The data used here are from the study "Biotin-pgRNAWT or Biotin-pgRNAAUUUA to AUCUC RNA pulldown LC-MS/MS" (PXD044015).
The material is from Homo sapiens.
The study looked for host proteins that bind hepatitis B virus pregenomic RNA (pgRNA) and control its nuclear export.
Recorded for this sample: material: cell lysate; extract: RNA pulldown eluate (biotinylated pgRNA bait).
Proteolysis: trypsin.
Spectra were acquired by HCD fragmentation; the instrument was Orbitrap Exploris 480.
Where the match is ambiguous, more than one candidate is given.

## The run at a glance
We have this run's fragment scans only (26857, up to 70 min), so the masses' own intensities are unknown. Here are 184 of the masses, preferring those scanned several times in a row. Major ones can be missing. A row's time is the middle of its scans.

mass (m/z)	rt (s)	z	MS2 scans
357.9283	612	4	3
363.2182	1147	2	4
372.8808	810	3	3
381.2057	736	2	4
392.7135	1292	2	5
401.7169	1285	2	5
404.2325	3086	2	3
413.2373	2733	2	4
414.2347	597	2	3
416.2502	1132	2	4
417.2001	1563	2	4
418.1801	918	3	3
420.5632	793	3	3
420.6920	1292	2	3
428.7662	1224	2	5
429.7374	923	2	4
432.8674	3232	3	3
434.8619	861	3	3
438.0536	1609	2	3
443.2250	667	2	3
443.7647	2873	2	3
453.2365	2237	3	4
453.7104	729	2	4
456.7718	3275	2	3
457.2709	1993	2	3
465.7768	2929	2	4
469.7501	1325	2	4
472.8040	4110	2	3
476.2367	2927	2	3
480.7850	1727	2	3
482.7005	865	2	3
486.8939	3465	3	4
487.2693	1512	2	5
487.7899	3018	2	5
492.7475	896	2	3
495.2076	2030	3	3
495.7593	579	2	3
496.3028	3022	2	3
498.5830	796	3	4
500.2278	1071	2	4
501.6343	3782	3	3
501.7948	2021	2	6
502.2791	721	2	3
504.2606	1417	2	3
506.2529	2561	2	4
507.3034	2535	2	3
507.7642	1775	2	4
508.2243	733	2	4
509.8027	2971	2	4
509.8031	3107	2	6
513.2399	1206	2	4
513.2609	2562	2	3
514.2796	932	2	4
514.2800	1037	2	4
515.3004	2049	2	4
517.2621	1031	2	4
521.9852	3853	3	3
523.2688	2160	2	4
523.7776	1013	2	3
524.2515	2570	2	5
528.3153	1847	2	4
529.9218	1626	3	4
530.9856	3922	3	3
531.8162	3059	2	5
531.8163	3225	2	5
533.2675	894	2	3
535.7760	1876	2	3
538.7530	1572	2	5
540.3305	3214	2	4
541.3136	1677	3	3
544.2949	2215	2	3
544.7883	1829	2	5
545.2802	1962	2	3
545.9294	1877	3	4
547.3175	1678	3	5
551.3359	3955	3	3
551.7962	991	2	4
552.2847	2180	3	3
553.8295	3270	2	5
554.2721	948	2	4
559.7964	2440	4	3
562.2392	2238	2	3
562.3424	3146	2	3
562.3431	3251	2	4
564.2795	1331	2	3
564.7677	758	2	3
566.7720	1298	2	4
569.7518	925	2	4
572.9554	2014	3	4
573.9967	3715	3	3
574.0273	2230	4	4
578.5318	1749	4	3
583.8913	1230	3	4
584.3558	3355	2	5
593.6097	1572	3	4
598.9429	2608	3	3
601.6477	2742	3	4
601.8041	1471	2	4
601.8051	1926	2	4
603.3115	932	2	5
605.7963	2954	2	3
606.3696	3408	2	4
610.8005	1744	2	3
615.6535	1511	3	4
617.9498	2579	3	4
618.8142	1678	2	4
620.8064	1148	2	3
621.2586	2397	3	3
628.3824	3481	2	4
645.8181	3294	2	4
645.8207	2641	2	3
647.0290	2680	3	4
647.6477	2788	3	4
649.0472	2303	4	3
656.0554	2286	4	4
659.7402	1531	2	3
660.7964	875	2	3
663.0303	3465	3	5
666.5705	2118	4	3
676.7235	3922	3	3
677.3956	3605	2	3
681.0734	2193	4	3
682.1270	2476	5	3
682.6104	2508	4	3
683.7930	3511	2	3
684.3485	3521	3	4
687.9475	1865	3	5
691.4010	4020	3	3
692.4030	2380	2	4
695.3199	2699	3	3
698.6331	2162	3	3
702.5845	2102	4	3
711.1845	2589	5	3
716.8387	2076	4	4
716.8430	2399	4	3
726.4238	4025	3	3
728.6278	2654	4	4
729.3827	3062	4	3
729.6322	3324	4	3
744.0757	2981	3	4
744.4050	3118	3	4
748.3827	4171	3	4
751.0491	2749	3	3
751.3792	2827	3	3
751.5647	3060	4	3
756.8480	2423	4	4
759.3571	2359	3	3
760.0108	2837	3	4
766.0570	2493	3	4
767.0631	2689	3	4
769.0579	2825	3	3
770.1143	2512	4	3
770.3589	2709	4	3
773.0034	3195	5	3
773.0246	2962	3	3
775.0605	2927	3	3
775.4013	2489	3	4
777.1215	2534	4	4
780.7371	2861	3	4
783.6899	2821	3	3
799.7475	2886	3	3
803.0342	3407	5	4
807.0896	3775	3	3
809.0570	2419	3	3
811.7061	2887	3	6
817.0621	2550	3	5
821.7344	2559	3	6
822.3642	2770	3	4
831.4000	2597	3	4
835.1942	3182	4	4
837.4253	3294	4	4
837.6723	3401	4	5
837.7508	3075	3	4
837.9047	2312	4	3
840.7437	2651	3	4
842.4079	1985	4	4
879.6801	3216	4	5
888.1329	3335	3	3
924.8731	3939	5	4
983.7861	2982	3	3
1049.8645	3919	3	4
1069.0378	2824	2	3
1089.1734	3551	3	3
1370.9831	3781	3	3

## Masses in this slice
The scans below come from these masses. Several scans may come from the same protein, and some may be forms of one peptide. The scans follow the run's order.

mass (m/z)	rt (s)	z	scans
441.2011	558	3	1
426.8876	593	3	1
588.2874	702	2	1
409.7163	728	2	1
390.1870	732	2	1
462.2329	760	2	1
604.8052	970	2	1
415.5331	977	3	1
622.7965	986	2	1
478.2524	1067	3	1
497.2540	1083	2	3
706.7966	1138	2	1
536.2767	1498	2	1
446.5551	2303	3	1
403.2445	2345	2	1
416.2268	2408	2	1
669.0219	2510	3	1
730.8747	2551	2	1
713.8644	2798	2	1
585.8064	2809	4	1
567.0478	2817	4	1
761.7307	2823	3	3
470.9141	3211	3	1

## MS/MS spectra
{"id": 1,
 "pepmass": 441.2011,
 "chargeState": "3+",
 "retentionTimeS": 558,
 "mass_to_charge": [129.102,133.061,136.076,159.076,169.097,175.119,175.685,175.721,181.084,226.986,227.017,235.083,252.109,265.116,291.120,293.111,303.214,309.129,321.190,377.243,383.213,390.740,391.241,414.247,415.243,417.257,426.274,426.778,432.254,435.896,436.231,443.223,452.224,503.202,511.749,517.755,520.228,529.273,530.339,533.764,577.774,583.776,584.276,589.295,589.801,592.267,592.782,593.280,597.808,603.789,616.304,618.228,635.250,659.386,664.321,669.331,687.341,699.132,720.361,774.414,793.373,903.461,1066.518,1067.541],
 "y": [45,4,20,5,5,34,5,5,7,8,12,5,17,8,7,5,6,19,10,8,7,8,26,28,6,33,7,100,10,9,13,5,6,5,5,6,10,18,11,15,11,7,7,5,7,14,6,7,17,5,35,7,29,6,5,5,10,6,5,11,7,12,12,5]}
Best hit: HNGPNDASD[-18.0106]GTVR
How sure: weak
Also possible: HNGPNDASDGT[-18.0106]VR - weak
The peaks do not settle the modification site.
Annotated peaks for the first candidate: 175.12 (y1+), 432.25 (y4+), 529.27 (y5+), 616.30 (y6+), 687.34 (y7+), 252.11 (b2+), 309.13 (b3+), 520.23 (b5+), 635.25 (b6+), 414.25 (y4-H2O+), 669.33 (y7-H2O+), 235.08 (b2-NH3+), 291.12 (b3-H2O+), 503.20 (b5-NH3+), 618.23 (b6-NH3+)

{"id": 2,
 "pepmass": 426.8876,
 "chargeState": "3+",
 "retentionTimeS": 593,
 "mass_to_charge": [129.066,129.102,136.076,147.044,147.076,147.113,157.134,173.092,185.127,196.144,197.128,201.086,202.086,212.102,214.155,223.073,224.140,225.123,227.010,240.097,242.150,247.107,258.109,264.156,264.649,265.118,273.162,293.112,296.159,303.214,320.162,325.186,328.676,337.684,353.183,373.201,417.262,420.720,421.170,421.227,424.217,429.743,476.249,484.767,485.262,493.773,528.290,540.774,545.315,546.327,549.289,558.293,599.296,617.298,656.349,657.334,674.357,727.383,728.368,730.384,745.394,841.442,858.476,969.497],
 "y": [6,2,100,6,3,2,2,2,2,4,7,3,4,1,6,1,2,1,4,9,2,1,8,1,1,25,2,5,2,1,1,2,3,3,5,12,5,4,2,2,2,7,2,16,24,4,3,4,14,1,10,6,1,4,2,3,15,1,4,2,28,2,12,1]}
Best hit: YEQLAEQNRK
How sure: very strong
Also possible: n/a
Annotated peaks: 147.11 (y1+), 303.21 (y2+), 545.32 (y4+), 273.16 (y4++), 674.36 (y5+), 337.68 (y5++), 745.39 (y6+), 373.20 (y6++), 858.48 (y7+), 429.74 (y7++), 493.77 (y8++), 558.29 (y9++), 293.11 (b2+), 421.17 (b3+), 129.10 (y1-H2O+), 528.29 (y4-NH3+), 264.65 (y4-NH3++), 656.35 (y5-H2O+), 657.33 (y5-NH3+), 328.68 (y5-H2O++), 727.38 (y6-H2O+), 728.37 (y6-NH3+), 421.23 (y7-NH3++), 484.77 (y8-H2O++), 485.26 (y8-NH3++), 549.29 (y9-H2O++), 265.12 (a2+), 157.13 (internal LA-CO), 173.09 (internal AE-CO), 185.13 (internal LA), 201.09 (internal AE), 214.16 (internal QL-CO), 240.10 (internal EQ-H2O), 242.15 (internal QL), 258.11 (internal EQ), 136.08 (Y immonium)

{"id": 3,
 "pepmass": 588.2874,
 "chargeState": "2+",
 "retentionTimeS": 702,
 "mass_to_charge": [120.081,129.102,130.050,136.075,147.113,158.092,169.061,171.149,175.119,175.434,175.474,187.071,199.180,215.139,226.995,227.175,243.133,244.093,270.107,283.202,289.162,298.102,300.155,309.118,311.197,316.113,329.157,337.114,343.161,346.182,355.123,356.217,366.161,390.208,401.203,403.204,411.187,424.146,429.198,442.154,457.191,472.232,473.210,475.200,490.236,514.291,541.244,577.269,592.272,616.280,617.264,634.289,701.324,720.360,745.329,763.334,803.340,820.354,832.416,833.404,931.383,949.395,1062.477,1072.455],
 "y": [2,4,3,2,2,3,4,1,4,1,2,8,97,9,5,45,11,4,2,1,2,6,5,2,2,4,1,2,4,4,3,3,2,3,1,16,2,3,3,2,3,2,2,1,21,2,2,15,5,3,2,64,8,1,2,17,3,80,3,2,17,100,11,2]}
Best hit: LLEGEGSSGGGGR
How sure: very strong
Also possible: n/a
Annotated peaks: 175.12 (y1+), 289.16 (y3+), 346.18 (y4+), 403.20 (y5+), 490.24 (y6+), 577.27 (y7+), 634.29 (y8+), 763.33 (y9+), 820.35 (y10+), 949.40 (y11+), 475.20 (y11++), 1062.48 (y12+), 227.18 (b2+), 356.22 (b3+), 158.09 (y1-NH3+), 329.16 (y4-NH3+), 473.21 (y6-NH3+), 616.28 (y8-H2O+), 617.26 (y8-NH3+), 931.38 (y11-H2O+), 199.18 (a2+), 169.06 (internal EG-H2O), 187.07 (internal EG), 215.14 (internal LE-CO), 243.13 (internal LE), 244.09 (internal GEG), 298.10 (internal EGE-H2O), 300.16 (internal LEG), 316.11 (internal EGE), 429.20 (internal LEGE)

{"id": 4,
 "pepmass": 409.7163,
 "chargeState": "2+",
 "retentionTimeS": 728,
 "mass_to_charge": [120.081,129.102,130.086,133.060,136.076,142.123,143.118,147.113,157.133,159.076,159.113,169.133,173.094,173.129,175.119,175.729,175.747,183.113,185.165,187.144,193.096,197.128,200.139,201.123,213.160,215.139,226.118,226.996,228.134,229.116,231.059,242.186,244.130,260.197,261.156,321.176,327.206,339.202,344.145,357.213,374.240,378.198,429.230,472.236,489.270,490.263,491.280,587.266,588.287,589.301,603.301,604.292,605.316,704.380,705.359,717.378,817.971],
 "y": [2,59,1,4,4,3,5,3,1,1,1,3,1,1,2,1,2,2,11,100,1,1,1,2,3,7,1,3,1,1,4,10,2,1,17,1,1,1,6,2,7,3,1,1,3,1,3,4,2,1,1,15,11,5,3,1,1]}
Best hit: TIDDLKN
How sure: very strong
Also possible: n/a
Annotated peaks: 133.06 (y1+), 261.16 (y2+), 374.24 (y3+), 489.27 (y4+), 604.29 (y5+), 717.38 (y6+), 215.14 (b2+), 244.13 (y2-NH3+), 357.21 (y3-NH3+), 472.24 (y4-NH3+), 587.27 (y5-NH3+), 197.13 (b2-H2O+), 187.14 (a2+), 231.06 (internal DD), 242.19 (internal LK), 344.15 (internal IDD)

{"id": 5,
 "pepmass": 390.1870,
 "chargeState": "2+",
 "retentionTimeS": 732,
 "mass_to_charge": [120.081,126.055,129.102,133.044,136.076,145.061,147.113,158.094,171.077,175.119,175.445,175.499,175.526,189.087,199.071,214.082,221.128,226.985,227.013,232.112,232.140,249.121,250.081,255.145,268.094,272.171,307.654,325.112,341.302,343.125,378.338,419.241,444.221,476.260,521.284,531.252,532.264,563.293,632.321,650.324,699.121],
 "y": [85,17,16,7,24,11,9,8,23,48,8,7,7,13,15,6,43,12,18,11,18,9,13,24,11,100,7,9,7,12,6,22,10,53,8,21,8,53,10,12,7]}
Best hit: ESSGFPR
How sure: very strong
Also possible: n/a
Annotated peaks: 175.12 (y1+), 272.17 (y2+), 419.24 (y3+), 476.26 (y4+), 563.29 (y5+), 650.32 (y6+), 158.09 (y1-NH3+), 255.15 (y2-NH3+), 632.32 (y6-H2O+), 199.07 (b2-H2O+), 343.13 (b4-H2O+), 189.09 (a2+), 145.06 (internal SG), 120.08 (F immonium)

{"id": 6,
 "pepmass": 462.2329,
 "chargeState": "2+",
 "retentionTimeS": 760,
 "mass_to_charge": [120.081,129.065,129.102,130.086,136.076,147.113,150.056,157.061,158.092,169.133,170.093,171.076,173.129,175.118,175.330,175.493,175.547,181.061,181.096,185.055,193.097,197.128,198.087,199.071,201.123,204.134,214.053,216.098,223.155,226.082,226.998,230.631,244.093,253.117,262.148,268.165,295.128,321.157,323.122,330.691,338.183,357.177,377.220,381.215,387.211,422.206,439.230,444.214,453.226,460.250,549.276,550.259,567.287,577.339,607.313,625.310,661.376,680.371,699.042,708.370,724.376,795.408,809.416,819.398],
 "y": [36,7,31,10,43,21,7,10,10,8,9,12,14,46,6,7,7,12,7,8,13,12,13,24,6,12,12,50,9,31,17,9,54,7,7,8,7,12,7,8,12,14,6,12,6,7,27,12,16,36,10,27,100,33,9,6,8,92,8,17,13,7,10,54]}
Best hit: QDLAGTYR
How sure: very strong
Also possible: n/a
Annotated peaks: 175.12 (y1+), 338.18 (y2+), 439.23 (y3+), 567.29 (y5+), 680.37 (y6+), 795.41 (y7+), 244.09 (b2+), 357.18 (b3+), 158.09 (y1-NH3+), 321.16 (y2-NH3+), 422.21 (y3-NH3+), 549.28 (y5-H2O+), 550.26 (y5-NH3+), 226.08 (b2-H2O+), 216.10 (a2+), 453.23 (precursor-H2O++), 129.07 (internal AG), 136.08 (Y immonium)

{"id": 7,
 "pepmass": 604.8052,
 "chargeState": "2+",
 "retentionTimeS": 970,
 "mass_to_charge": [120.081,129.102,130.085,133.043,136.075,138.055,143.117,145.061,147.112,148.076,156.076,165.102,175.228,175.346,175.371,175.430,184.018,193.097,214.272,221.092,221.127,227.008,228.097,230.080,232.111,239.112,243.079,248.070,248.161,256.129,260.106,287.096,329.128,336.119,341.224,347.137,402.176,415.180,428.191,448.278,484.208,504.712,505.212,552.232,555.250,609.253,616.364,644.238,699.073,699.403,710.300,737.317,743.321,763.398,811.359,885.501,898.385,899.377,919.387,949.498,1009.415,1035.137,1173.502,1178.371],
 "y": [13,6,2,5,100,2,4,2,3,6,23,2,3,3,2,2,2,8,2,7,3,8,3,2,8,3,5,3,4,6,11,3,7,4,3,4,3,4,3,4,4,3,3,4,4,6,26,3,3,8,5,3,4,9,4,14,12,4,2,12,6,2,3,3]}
Best hit: VC[+57.0215]SVM[+15.9949]PASITK
How sure: very strong
Also possible: n/a
Annotated peaks: 147.11 (y1+), 248.16 (y2+), 448.28 (y4+), 616.36 (y6+), 763.40 (y7+), 949.50 (y9+), 260.11 (b2+), 347.14 (b3+), 129.10 (y1-H2O+), 130.09 (y1-NH3+), 699.40 (y7-CH4SO+), 885.50 (y9-CH4SO+), 329.13 (b3-H2O+), 428.19 (b4-H2O+), 743.32 (b7-H2O+), 232.11 (a2+), 256.13 (internal PAS), 133.04 (C(cam) immonium)

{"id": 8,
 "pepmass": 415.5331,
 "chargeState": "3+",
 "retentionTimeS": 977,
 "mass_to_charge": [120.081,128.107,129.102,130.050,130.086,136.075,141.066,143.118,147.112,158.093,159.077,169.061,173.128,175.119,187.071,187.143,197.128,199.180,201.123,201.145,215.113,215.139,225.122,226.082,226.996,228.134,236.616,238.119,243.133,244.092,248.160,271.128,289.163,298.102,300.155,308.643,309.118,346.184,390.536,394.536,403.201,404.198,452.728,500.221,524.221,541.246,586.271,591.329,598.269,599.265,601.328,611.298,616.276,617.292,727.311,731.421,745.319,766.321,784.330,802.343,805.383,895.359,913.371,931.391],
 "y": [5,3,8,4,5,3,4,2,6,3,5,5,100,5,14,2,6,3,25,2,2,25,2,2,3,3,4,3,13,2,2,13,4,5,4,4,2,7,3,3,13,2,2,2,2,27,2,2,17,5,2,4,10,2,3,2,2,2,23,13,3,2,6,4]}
Compared with scan 3, this peptide measures about 69.02 Da heavier. Shared peaks include that scan's y1+, y3+, y4+ and y5+.
Best hit: SLLEGEGSS[-18.0106]GGGGR
How sure: moderate
Also possible: SLLEGEGS[-18.0106]SGGGGR - very weak
The peaks do not settle the modification site.
Annotated peaks for the first candidate: 175.12 (y1+), 289.16 (y3+), 346.18 (y4+), 403.20 (y5+), 236.62 (y6++), 616.28 (y8+), 308.64 (y8++), 745.32 (y9+), 802.34 (y10+), 931.39 (y11+), 201.12 (b2+), 158.09 (y1-NH3+), 215.11 (y2-NH3+), 541.25 (y7-H2O+), 271.13 (y7-H2O++), 598.27 (y8-H2O+), 727.31 (y9-H2O+), 784.33 (y10-H2O+), 913.37 (y11-H2O+), 611.30 (b6-H2O+), 173.13 (a2+), 159.08 (internal EG-CO), 169.06 (internal EG-H2O), 187.07 (internal EG), 215.14 (internal LE-CO), 225.12 (internal LE-H2O), 226.08 (internal GEG-H2O), 243.13 (internal LE), 244.09 (internal GEG), 300.16 (internal LEG)

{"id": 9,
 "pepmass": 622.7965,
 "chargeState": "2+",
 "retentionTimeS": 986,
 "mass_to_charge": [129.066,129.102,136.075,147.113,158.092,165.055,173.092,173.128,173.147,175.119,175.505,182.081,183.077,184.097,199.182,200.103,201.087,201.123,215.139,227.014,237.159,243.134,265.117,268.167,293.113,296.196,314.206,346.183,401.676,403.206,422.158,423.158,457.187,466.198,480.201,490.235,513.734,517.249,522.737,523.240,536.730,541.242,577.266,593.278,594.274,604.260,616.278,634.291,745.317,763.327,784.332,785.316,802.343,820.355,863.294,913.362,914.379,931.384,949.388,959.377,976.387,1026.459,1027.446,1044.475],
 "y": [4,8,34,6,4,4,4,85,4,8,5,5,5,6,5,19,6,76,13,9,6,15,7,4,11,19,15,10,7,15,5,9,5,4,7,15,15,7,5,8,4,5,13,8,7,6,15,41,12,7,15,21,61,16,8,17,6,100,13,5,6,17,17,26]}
Best hit: unassigned

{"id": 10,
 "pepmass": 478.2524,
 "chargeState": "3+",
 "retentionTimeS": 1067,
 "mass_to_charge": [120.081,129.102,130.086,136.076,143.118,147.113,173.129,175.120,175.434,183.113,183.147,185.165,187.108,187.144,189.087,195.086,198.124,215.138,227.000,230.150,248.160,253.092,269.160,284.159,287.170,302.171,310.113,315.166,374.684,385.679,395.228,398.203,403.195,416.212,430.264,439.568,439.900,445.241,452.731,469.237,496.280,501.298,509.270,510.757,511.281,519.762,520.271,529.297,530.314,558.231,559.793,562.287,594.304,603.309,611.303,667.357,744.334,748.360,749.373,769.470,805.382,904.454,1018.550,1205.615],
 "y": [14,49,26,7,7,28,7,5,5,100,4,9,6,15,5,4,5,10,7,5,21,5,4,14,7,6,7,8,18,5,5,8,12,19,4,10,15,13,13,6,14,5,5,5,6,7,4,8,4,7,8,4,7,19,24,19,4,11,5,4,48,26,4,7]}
Best hit: KGETLSQEEQRK
How sure: strong
Also possible: n/a
Annotated peaks: 147.11 (y1+), 904.45 (y7+), 452.73 (y7++), 509.27 (y8++), 559.79 (y9++), 315.17 (b3+), 416.21 (b4+), 529.30 (b5+), 129.10 (y1-H2O+), 130.09 (y1-NH3+), 398.20 (b4-H2O+), 511.28 (b5-H2O+), 287.17 (a3+), 284.16 (internal TLS-H2O), 302.17 (internal TLS)

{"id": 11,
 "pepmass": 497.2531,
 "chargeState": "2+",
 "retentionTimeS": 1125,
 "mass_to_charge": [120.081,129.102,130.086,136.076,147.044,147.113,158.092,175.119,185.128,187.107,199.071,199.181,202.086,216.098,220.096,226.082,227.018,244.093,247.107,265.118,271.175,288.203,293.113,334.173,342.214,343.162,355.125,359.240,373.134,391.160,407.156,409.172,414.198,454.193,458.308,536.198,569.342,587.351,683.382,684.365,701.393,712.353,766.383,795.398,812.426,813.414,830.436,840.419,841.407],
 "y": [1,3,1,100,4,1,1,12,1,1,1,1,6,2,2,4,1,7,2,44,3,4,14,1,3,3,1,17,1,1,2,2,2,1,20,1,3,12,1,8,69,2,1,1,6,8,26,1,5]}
Best hit: YENEVALR
How sure: very strong
Also possible: n/a
Annotated peaks: 175.12 (y1+), 288.20 (y2+), 359.24 (y3+), 458.31 (y4+), 587.35 (y5+), 701.39 (y6+), 830.44 (y7+), 293.11 (b2+), 407.16 (b3+), 536.20 (b4+), 158.09 (y1-NH3+), 271.18 (y2-NH3+), 342.21 (y3-NH3+), 569.34 (y5-H2O+), 683.38 (y6-H2O+), 684.37 (y6-NH3+), 812.43 (y7-H2O+), 813.41 (y7-NH3+), 265.12 (a2+), 185.13 (internal AL), 216.10 (internal EN-CO), 226.08 (internal EN-H2O), 244.09 (internal EN), 343.16 (internal NEV), 355.13 (internal ENE-H2O), 373.13 (internal ENE), 414.20 (internal NEVA), 136.08 (Y immonium)

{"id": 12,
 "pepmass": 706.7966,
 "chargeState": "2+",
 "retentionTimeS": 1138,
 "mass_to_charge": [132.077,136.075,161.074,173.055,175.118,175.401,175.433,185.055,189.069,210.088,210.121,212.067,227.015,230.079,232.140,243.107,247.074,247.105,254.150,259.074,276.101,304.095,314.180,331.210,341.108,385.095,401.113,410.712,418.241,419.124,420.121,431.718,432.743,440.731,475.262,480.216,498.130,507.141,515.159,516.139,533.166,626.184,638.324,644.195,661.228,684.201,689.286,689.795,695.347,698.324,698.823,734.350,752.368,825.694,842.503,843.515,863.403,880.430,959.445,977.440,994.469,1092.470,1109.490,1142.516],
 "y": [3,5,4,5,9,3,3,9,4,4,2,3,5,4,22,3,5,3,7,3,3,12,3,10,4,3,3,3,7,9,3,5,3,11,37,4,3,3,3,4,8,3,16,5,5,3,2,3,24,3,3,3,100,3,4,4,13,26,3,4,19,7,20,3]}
Best hit: DGMDNQGGYGSVGR
How sure: very strong
Also possible: n/a
Annotated peaks: 175.12 (y1+), 232.14 (y2+), 331.21 (y3+), 418.24 (y4+), 475.26 (y5+), 638.32 (y6+), 695.35 (y7+), 752.37 (y8+), 880.43 (y9+), 994.47 (y10+), 1109.49 (y11+), 173.06 (b2+), 304.10 (b3+), 419.12 (b4+), 533.17 (b5+), 661.23 (b6+), 314.18 (y3-NH3+), 734.35 (y8-H2O+), 863.40 (y9-NH3+), 977.44 (y10-NH3+), 1092.47 (y11-NH3+), 401.11 (b4-H2O+), 515.16 (b5-H2O+), 516.14 (b5-NH3+), 644.20 (b6-NH3+), 276.10 (a3+), 161.07 (internal GM-CO), 189.07 (internal GM), 230.08 (internal DN), 243.11 (internal NQ), 247.07 (internal MD), 136.08 (Y immonium)

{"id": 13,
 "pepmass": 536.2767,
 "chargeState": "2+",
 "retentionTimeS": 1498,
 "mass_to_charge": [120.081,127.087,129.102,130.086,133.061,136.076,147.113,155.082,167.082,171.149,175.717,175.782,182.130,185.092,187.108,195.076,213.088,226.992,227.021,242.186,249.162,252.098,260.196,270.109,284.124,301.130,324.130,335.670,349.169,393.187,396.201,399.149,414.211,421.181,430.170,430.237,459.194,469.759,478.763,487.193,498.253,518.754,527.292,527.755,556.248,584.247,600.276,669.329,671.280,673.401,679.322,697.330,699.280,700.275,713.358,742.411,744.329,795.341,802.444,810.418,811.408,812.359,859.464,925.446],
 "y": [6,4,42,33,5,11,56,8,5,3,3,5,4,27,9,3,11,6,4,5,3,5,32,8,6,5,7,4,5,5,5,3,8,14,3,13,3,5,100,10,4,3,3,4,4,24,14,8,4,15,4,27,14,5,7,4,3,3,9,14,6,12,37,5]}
Best hit: DPGEHYILK
How sure: very strong
Also possible: n/a
Annotated peaks: 147.11 (y1+), 260.20 (y2+), 673.40 (y5+), 802.44 (y6+), 859.46 (y7+), 430.24 (y7++), 478.76 (y8++), 213.09 (b2+), 270.11 (b3+), 399.15 (b4+), 699.28 (b6+), 812.36 (b7+), 925.45 (b8+), 129.10 (y1-H2O+), 130.09 (y1-NH3+), 242.19 (y2-H2O+), 469.76 (y8-H2O++), 195.08 (b2-H2O+), 252.10 (b3-H2O+), 185.09 (a2+), 671.28 (a6+), 527.76 (precursor-NH3++), 127.09 (internal PG-CO), 155.08 (internal PG), 284.12 (internal PGE), 301.13 (internal HY), 324.13 (internal GEH), 414.21 (internal HYI), 421.18 (internal PGEH), 430.17 (internal EHY), 487.19 (internal GEHY), 584.25 (internal PGEHY), 697.33 (internal PGEHYI), 136.08 (Y immonium)

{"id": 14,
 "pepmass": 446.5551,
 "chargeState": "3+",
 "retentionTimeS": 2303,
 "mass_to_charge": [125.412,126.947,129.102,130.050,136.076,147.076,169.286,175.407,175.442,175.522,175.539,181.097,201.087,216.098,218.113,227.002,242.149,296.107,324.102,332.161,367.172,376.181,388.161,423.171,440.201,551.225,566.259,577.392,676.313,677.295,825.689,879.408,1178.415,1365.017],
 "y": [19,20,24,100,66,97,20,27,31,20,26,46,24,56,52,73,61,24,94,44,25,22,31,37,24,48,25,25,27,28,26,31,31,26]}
Best hit: YC[+57.0215]VQLSQIQAQ
How sure: very strong
Also possible: n/a
Annotated peaks: 147.08 (y1+), 218.11 (y2+), 324.10 (b2+), 423.17 (b3+), 551.23 (b4+), 879.41 (b7+), 130.05 (y1-NH3+), 201.09 (y2-NH3+), 296.11 (a2+), 216.10 (internal SQ), 242.15 (internal QL), 136.08 (Y immonium)

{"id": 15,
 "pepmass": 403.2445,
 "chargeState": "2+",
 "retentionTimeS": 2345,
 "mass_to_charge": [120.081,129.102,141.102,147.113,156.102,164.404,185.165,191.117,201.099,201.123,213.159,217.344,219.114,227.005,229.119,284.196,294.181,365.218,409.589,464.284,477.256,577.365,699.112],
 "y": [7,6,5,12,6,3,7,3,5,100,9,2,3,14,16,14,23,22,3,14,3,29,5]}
Best hit: DILVAFK
How sure: very strong
Also possible: n/a
Annotated peaks: 147.11 (y1+), 294.18 (y2+), 365.22 (y3+), 464.28 (y4+), 577.37 (y5+), 229.12 (b2+), 129.10 (y1-H2O+), 201.12 (a2+), 185.17 (internal LV-CO), 191.12 (internal AF-CO), 213.16 (internal LV), 219.11 (internal AF), 284.20 (internal LVA), 120.08 (F immonium)

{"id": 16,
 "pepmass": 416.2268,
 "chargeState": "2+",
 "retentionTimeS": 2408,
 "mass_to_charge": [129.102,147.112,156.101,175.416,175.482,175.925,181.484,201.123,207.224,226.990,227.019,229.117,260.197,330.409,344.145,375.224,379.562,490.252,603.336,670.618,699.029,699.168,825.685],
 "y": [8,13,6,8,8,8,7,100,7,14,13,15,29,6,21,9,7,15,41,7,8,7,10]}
Best hit: DLIDDLK
How sure: weak
Also possible: DLLDDLK - weak
These differ only by I and L, which have the same mass.
Annotated peaks for the first candidate: 147.11 (y1+), 260.20 (y2+), 375.22 (y3+), 490.25 (y4+), 603.34 (y5+), 229.12 (b2+), 129.10 (y1-H2O+), 201.12 (a2+), 344.15 (internal IDD)

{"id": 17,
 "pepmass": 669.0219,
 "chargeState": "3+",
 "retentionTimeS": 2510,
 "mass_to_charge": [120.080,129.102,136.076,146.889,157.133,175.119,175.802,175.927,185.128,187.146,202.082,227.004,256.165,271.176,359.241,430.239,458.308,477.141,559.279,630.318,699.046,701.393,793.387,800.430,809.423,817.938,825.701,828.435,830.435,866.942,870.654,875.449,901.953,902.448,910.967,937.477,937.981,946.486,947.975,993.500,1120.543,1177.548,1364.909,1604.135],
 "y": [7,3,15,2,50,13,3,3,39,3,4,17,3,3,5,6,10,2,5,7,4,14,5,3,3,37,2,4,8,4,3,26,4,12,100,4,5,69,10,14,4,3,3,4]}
Relative to scan 11, the neutral mass is about 1011.55 Da heavier. The peaks in common include that scan's y1+, y3+, y4+, y6+ and y7+.
Best hit: LAADD[-18.0106]FRLKYENEVALR
How sure: moderate
Also possible: n/a
Annotated peaks: 175.12 (y1+), 359.24 (y3+), 458.31 (y4+), 701.39 (y6+), 830.44 (y7+), 993.50 (y8+), 817.94 (y13++), 875.45 (y14++), 910.97 (y15++), 946.49 (y16++), 185.13 (b2+), 256.17 (b3+), 271.18 (y2-NH3+), 809.42 (y13-NH3++), 866.94 (y14-NH3++), 902.45 (y15-NH3++), 937.48 (y16-H2O++), 937.98 (y16-NH3++), 157.13 (a2+), 120.08 (F immonium), 136.08 (Y immonium)

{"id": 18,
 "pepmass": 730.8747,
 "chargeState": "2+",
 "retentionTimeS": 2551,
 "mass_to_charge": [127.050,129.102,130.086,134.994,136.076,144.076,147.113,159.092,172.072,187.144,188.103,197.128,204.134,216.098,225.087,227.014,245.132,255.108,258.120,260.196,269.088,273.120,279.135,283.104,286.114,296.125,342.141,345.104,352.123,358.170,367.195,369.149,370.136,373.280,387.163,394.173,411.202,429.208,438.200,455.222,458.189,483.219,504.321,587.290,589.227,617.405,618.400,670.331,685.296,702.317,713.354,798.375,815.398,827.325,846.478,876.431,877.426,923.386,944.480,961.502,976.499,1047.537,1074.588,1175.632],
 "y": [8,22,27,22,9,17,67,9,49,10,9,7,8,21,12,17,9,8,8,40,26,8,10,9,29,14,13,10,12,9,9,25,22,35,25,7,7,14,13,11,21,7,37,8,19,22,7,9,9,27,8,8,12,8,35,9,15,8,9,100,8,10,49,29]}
Best hit: NGNTLDNDIMLIK
How sure: very strong
Also possible: n/a
Annotated peaks: 147.11 (y1+), 260.20 (y2+), 373.28 (y3+), 504.32 (y4+), 617.41 (y5+), 846.48 (y7+), 961.50 (y8+), 1074.59 (y9+), 1175.63 (y10+), 172.07 (b2+), 286.11 (b3+), 387.16 (b4+), 129.10 (y1-H2O+), 130.09 (y1-NH3+), 944.48 (y8-NH3+), 269.09 (b3-NH3+), 369.15 (b4-H2O+), 370.14 (b4-NH3+), 483.22 (b5-NH3+), 144.08 (a2+), 258.12 (a3+), 188.10 (internal NT-CO), 216.10 (internal NT), 245.13 (internal IM), 255.11 (internal GNT-H2O), 273.12 (internal GNT), 345.10 (internal DND), 458.19 (internal LDND)

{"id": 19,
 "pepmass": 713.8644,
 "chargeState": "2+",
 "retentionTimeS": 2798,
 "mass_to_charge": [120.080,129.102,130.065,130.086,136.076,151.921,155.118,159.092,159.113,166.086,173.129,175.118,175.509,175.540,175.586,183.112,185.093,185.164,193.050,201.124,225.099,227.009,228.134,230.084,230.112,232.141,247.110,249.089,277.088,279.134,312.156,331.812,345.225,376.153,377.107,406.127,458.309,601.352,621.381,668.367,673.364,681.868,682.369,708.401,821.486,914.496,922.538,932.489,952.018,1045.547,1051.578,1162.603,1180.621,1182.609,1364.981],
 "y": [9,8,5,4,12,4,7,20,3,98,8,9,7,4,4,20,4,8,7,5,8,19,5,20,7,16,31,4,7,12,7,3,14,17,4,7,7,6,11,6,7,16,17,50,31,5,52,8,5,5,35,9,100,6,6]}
Best hit: VM[+15.9949]EETLSYLLGR
How sure: very strong
Also possible: n/a
Annotated peaks: 175.12 (y1+), 232.14 (y2+), 345.23 (y3+), 458.31 (y4+), 621.38 (y5+), 708.40 (y6+), 821.49 (y7+), 922.54 (y8+), 1051.58 (y9+), 1180.62 (y10+), 247.11 (b2+), 376.15 (b3+), 1162.60 (y10-H2O+), 183.11 (b2-CH4SO+), 312.16 (b3-CH4SO+), 681.87 (precursor-CH4SO++), 173.13 (internal LS-CO), 201.12 (internal LS), 406.13 (internal M[+15.9949]EE), 136.08 (Y immonium), 682.37 (precursor-CH4SO++ M+1)

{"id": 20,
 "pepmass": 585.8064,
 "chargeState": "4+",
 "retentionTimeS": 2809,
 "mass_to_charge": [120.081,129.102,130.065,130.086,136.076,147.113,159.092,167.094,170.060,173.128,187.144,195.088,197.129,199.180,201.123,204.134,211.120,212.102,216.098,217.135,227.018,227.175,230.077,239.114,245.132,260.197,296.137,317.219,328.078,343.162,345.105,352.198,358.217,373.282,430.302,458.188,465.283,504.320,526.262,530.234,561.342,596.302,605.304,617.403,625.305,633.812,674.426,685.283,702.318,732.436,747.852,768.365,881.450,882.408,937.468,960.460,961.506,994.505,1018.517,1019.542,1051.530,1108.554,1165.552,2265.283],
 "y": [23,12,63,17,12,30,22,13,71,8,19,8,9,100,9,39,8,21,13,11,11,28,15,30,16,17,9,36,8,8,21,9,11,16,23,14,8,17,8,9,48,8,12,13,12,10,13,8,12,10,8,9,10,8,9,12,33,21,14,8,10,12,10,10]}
Best hit: IITHPNFNGNTLD[+57.0215]NDIMLIK
How sure: very weak
Also possible: IITH[+57.0215]PNFNGNTLDNDIMLIK - very weak
The peaks do not settle the modification site.
Annotated peaks for the first candidate: 147.11 (y1+), 260.20 (y2+), 373.28 (y3+), 187.14 (y3++), 504.32 (y4+), 617.40 (y5+), 732.44 (y6+), 1018.52 (y8+), 227.18 (b2+), 465.28 (b4+), 994.51 (b9+), 1108.55 (b10+), 605.30 (b11++), 129.10 (y1-H2O+), 130.09 (y1-NH3+), 596.30 (b11-H2O++), 199.18 (a2+), 343.16 (internal NDI), 352.20 (internal ITH), 358.22 (internal IML), 530.23 (internal PNFNG), 120.08 (F immonium)

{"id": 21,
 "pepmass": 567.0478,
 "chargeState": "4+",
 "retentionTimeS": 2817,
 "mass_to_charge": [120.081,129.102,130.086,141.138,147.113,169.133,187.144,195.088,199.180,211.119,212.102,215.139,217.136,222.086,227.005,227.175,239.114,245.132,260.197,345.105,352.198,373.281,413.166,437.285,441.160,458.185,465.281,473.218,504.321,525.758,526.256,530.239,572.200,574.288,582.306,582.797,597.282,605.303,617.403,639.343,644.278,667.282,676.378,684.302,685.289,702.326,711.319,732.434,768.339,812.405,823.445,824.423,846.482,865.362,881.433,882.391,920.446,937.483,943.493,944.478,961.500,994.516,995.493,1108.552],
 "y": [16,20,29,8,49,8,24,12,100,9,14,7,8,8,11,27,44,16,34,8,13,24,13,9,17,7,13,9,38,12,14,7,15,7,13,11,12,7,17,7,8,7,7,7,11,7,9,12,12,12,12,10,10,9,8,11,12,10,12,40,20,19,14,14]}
Against scan 18, this peptide measures about 804.43 Da heavier. Shared peaks include that scan's y1+, y2+, y3+, y4+, y5+, y7+ and y8+.
Best hit: IITHPNFNGNT[-18.0106]LDNDIMLIK
How sure: weak
Also possible: IITHPNFNGNTLD[-18.0106]NDIMLIK - very weak
The peaks do not settle the modification site.
Annotated peaks for the first candidate: 147.11 (y1+), 260.20 (y2+), 373.28 (y3+), 187.14 (y3++), 504.32 (y4+), 617.40 (y5+), 732.43 (y6+), 846.48 (y7+), 961.50 (y8+), 227.18 (b2+), 465.28 (b4+), 676.38 (b6+), 823.45 (b7+), 937.48 (b8+), 994.52 (b9+), 1108.55 (b10+), 881.43 (b16++), 129.10 (y1-H2O+), 130.09 (y1-NH3+), 943.49 (y8-H2O+), 944.48 (y8-NH3+), 199.18 (a2+), 437.29 (a4+), 211.12 (internal TH-CO), 212.10 (internal PN), 215.14 (internal IT), 217.14 (internal IM-CO), 239.11 (internal TH), 245.13 (internal IM), 345.11 (internal DND), 352.20 (internal ITH), 458.19 (internal LDND), 530.24 (internal PNFNG), 644.28 (internal PNFNGN), 120.08 (F immonium)

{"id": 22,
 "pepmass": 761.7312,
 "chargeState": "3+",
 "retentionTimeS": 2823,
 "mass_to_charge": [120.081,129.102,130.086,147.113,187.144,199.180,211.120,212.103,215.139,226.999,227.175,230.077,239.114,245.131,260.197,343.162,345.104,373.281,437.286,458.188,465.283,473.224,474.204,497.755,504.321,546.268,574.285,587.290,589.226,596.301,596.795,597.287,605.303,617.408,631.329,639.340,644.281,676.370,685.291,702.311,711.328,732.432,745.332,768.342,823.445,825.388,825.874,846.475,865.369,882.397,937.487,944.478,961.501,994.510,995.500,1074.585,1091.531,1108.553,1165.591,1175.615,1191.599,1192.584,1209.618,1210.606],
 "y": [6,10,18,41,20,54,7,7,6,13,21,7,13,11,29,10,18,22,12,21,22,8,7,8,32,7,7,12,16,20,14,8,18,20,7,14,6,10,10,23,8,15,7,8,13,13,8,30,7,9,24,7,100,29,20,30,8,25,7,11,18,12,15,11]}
Relative to scan 18, the neutral mass is about 822.44 Da heavier. The peaks in common include that scan's y1+, y2+, y3+, y4+, y5+, y7+, y8+ and y9+. Moved by the same mass: that scan's b2+ to 994.51 (b9+ here), b3+ to 1108.55 (b10+ here).
Best hit: IITHPNFNGNTLDNDIMLIK
How sure: very strong
Also possible: n/a
Annotated peaks: 147.11 (y1+), 260.20 (y2+), 373.28 (y3+), 187.14 (y3++), 504.32 (y4+), 617.41 (y5+), 732.43 (y6+), 846.48 (y7+), 961.50 (y8+), 1074.59 (y9+), 227.18 (b2+), 465.28 (b4+), 676.37 (b6+), 823.45 (b7+), 937.49 (b8+), 994.51 (b9+), 497.76 (b9++), 1108.55 (b10+), 605.30 (b11++), 129.10 (y1-H2O+), 130.09 (y1-NH3+), 944.48 (y8-NH3+), 1091.53 (b10-NH3+), 546.27 (b10-NH3++), 1191.60 (b11-H2O+), 1192.58 (b11-NH3+), 596.30 (b11-H2O++), 596.80 (b11-NH3++), 825.39 (b15-NH3++), 199.18 (a2+), 437.29 (a4+), 211.12 (internal TH-CO), 212.10 (internal PN), 215.14 (internal IT), 230.08 (internal DN), 239.11 (internal TH), 245.13 (internal IM), 343.16 (internal LDN), 345.10 (internal DND), 458.19 (internal LDND), 474.20 (internal NDIM), 644.28 (internal PNFNGN), 120.08 (F immonium)

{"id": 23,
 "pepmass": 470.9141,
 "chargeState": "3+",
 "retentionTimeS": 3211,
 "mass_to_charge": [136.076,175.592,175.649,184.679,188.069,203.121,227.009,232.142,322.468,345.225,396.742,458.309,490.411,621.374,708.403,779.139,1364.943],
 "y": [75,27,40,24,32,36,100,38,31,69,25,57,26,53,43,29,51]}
Relative to scan 19, the neutral mass is about 15.99 Da lighter. The peaks in common include scan 19's y2+, y3+, y4+, y5+ and y6+.
Best hit: VMEETLSYLLGR
How sure: strong
Also possible: n/a
Annotated peaks: 232.14 (y2+), 345.23 (y3+), 458.31 (y4+), 621.37 (y5+), 708.40 (y6+), 203.12 (a2+), 136.08 (Y immonium)

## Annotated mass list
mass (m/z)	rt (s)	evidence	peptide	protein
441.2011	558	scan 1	HNGPNDASD[-18.0106]GTVR (site uncertain)	HNRNPH3
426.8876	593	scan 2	YEQLAEQNRK	KRT10 (or a close relative), a contaminant
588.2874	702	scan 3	LLEGEGSSGGGGR	KRT10 (or a close relative), a contaminant
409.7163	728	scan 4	TIDDLKN	KRT10 (or a close relative), a contaminant
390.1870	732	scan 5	ESSGFPR	ALOX12B
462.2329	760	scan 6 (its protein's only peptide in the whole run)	QDLAGTYR	KIR2DL1 (or a close relative) (rests on one peptide)
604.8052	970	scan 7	VC[+57.0215]SVM[+15.9949]PASITK	PSAPL1
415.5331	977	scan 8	SLLEGEGSS[-18.0106]GGGGR (site uncertain)	KRT10 (or a close relative), a contaminant
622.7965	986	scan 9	not assigned	-
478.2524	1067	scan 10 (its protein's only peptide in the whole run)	KGETLSQEEQRK	CHKB (rests on one peptide)
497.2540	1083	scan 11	YENEVALR	KRT10 (or a close relative), a contaminant
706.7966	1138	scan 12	DGMDNQGGYGSVGR	HNRNPH3
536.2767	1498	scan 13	DPGEHYILK	ARG1
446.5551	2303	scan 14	YC[+57.0215]VQLSQIQAQ	KRT10 (or a close relative), a contaminant
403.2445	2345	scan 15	DILVAFK	PSAPL1
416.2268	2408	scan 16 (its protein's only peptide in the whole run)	DLIDDLK (I or L uncertain)	ANXA4 (or a close relative) (rests on one peptide)
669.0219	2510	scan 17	LAADD[-18.0106]FRLKYENEVALR (uncertain)	KRT10 (or a close relative), a contaminant, if the peptide is right
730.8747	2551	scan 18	NGNTLDNDIMLIK	Trypsin (P00761) of Sus scrofa, a contaminant
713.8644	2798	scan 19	VM[+15.9949]EETLSYLLGR	ARG1
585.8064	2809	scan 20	IITHPNFNGNTLD[+57.0215]NDIMLIK (only a guess)	Trypsin (P00761) of Sus scrofa, a contaminant, if the peptide is right
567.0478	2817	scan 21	IITHPNFNGNT[-18.0106]LDNDIMLIK (site uncertain)	Trypsin (P00761) of Sus scrofa, a contaminant
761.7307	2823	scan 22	IITHPNFNGNTLDNDIMLIK	Trypsin (P00761) of Sus scrofa, a contaminant
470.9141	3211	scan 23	VMEETLSYLLGR	ARG1

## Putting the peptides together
- Scans 1 and 12: 2 peptides of Heterogeneous nuclear ribonucleoprotein H3 (HNRNPH3, P31942). These scans cover residues 7-19 and 288-301 of its 346 residues.
- Scans 2, 3, 4, 8, 11 and 14: 6 peptides of Keratin, type I cytoskeletal 10 (KRT10, P13645), a common contaminant. These scans cover residues 202-208, 238-245, 325-334, 400-410 and 451-464 of its 584 residues. Scan 17 may belong here too.
- Scans 7 and 15: 2 peptides of Proactivator polypeptide-like 1 (PSAPL1, Q6NUJ1). These scans cover residues 324-334 and 418-424 of its 521 residues.
- Scans 13, 19 and 23: 2 peptides of Arginase-1 (ARG1, P05089). These scans cover residues 183-191 and 211-222 of its 322 residues.
- Scans 18, 21 and 22: 2 peptides of Trypsin (P00761, Sus scrofa), a common contaminant. These scans cover residues 78-97 of its 231 residues. Scan 20 may belong here too.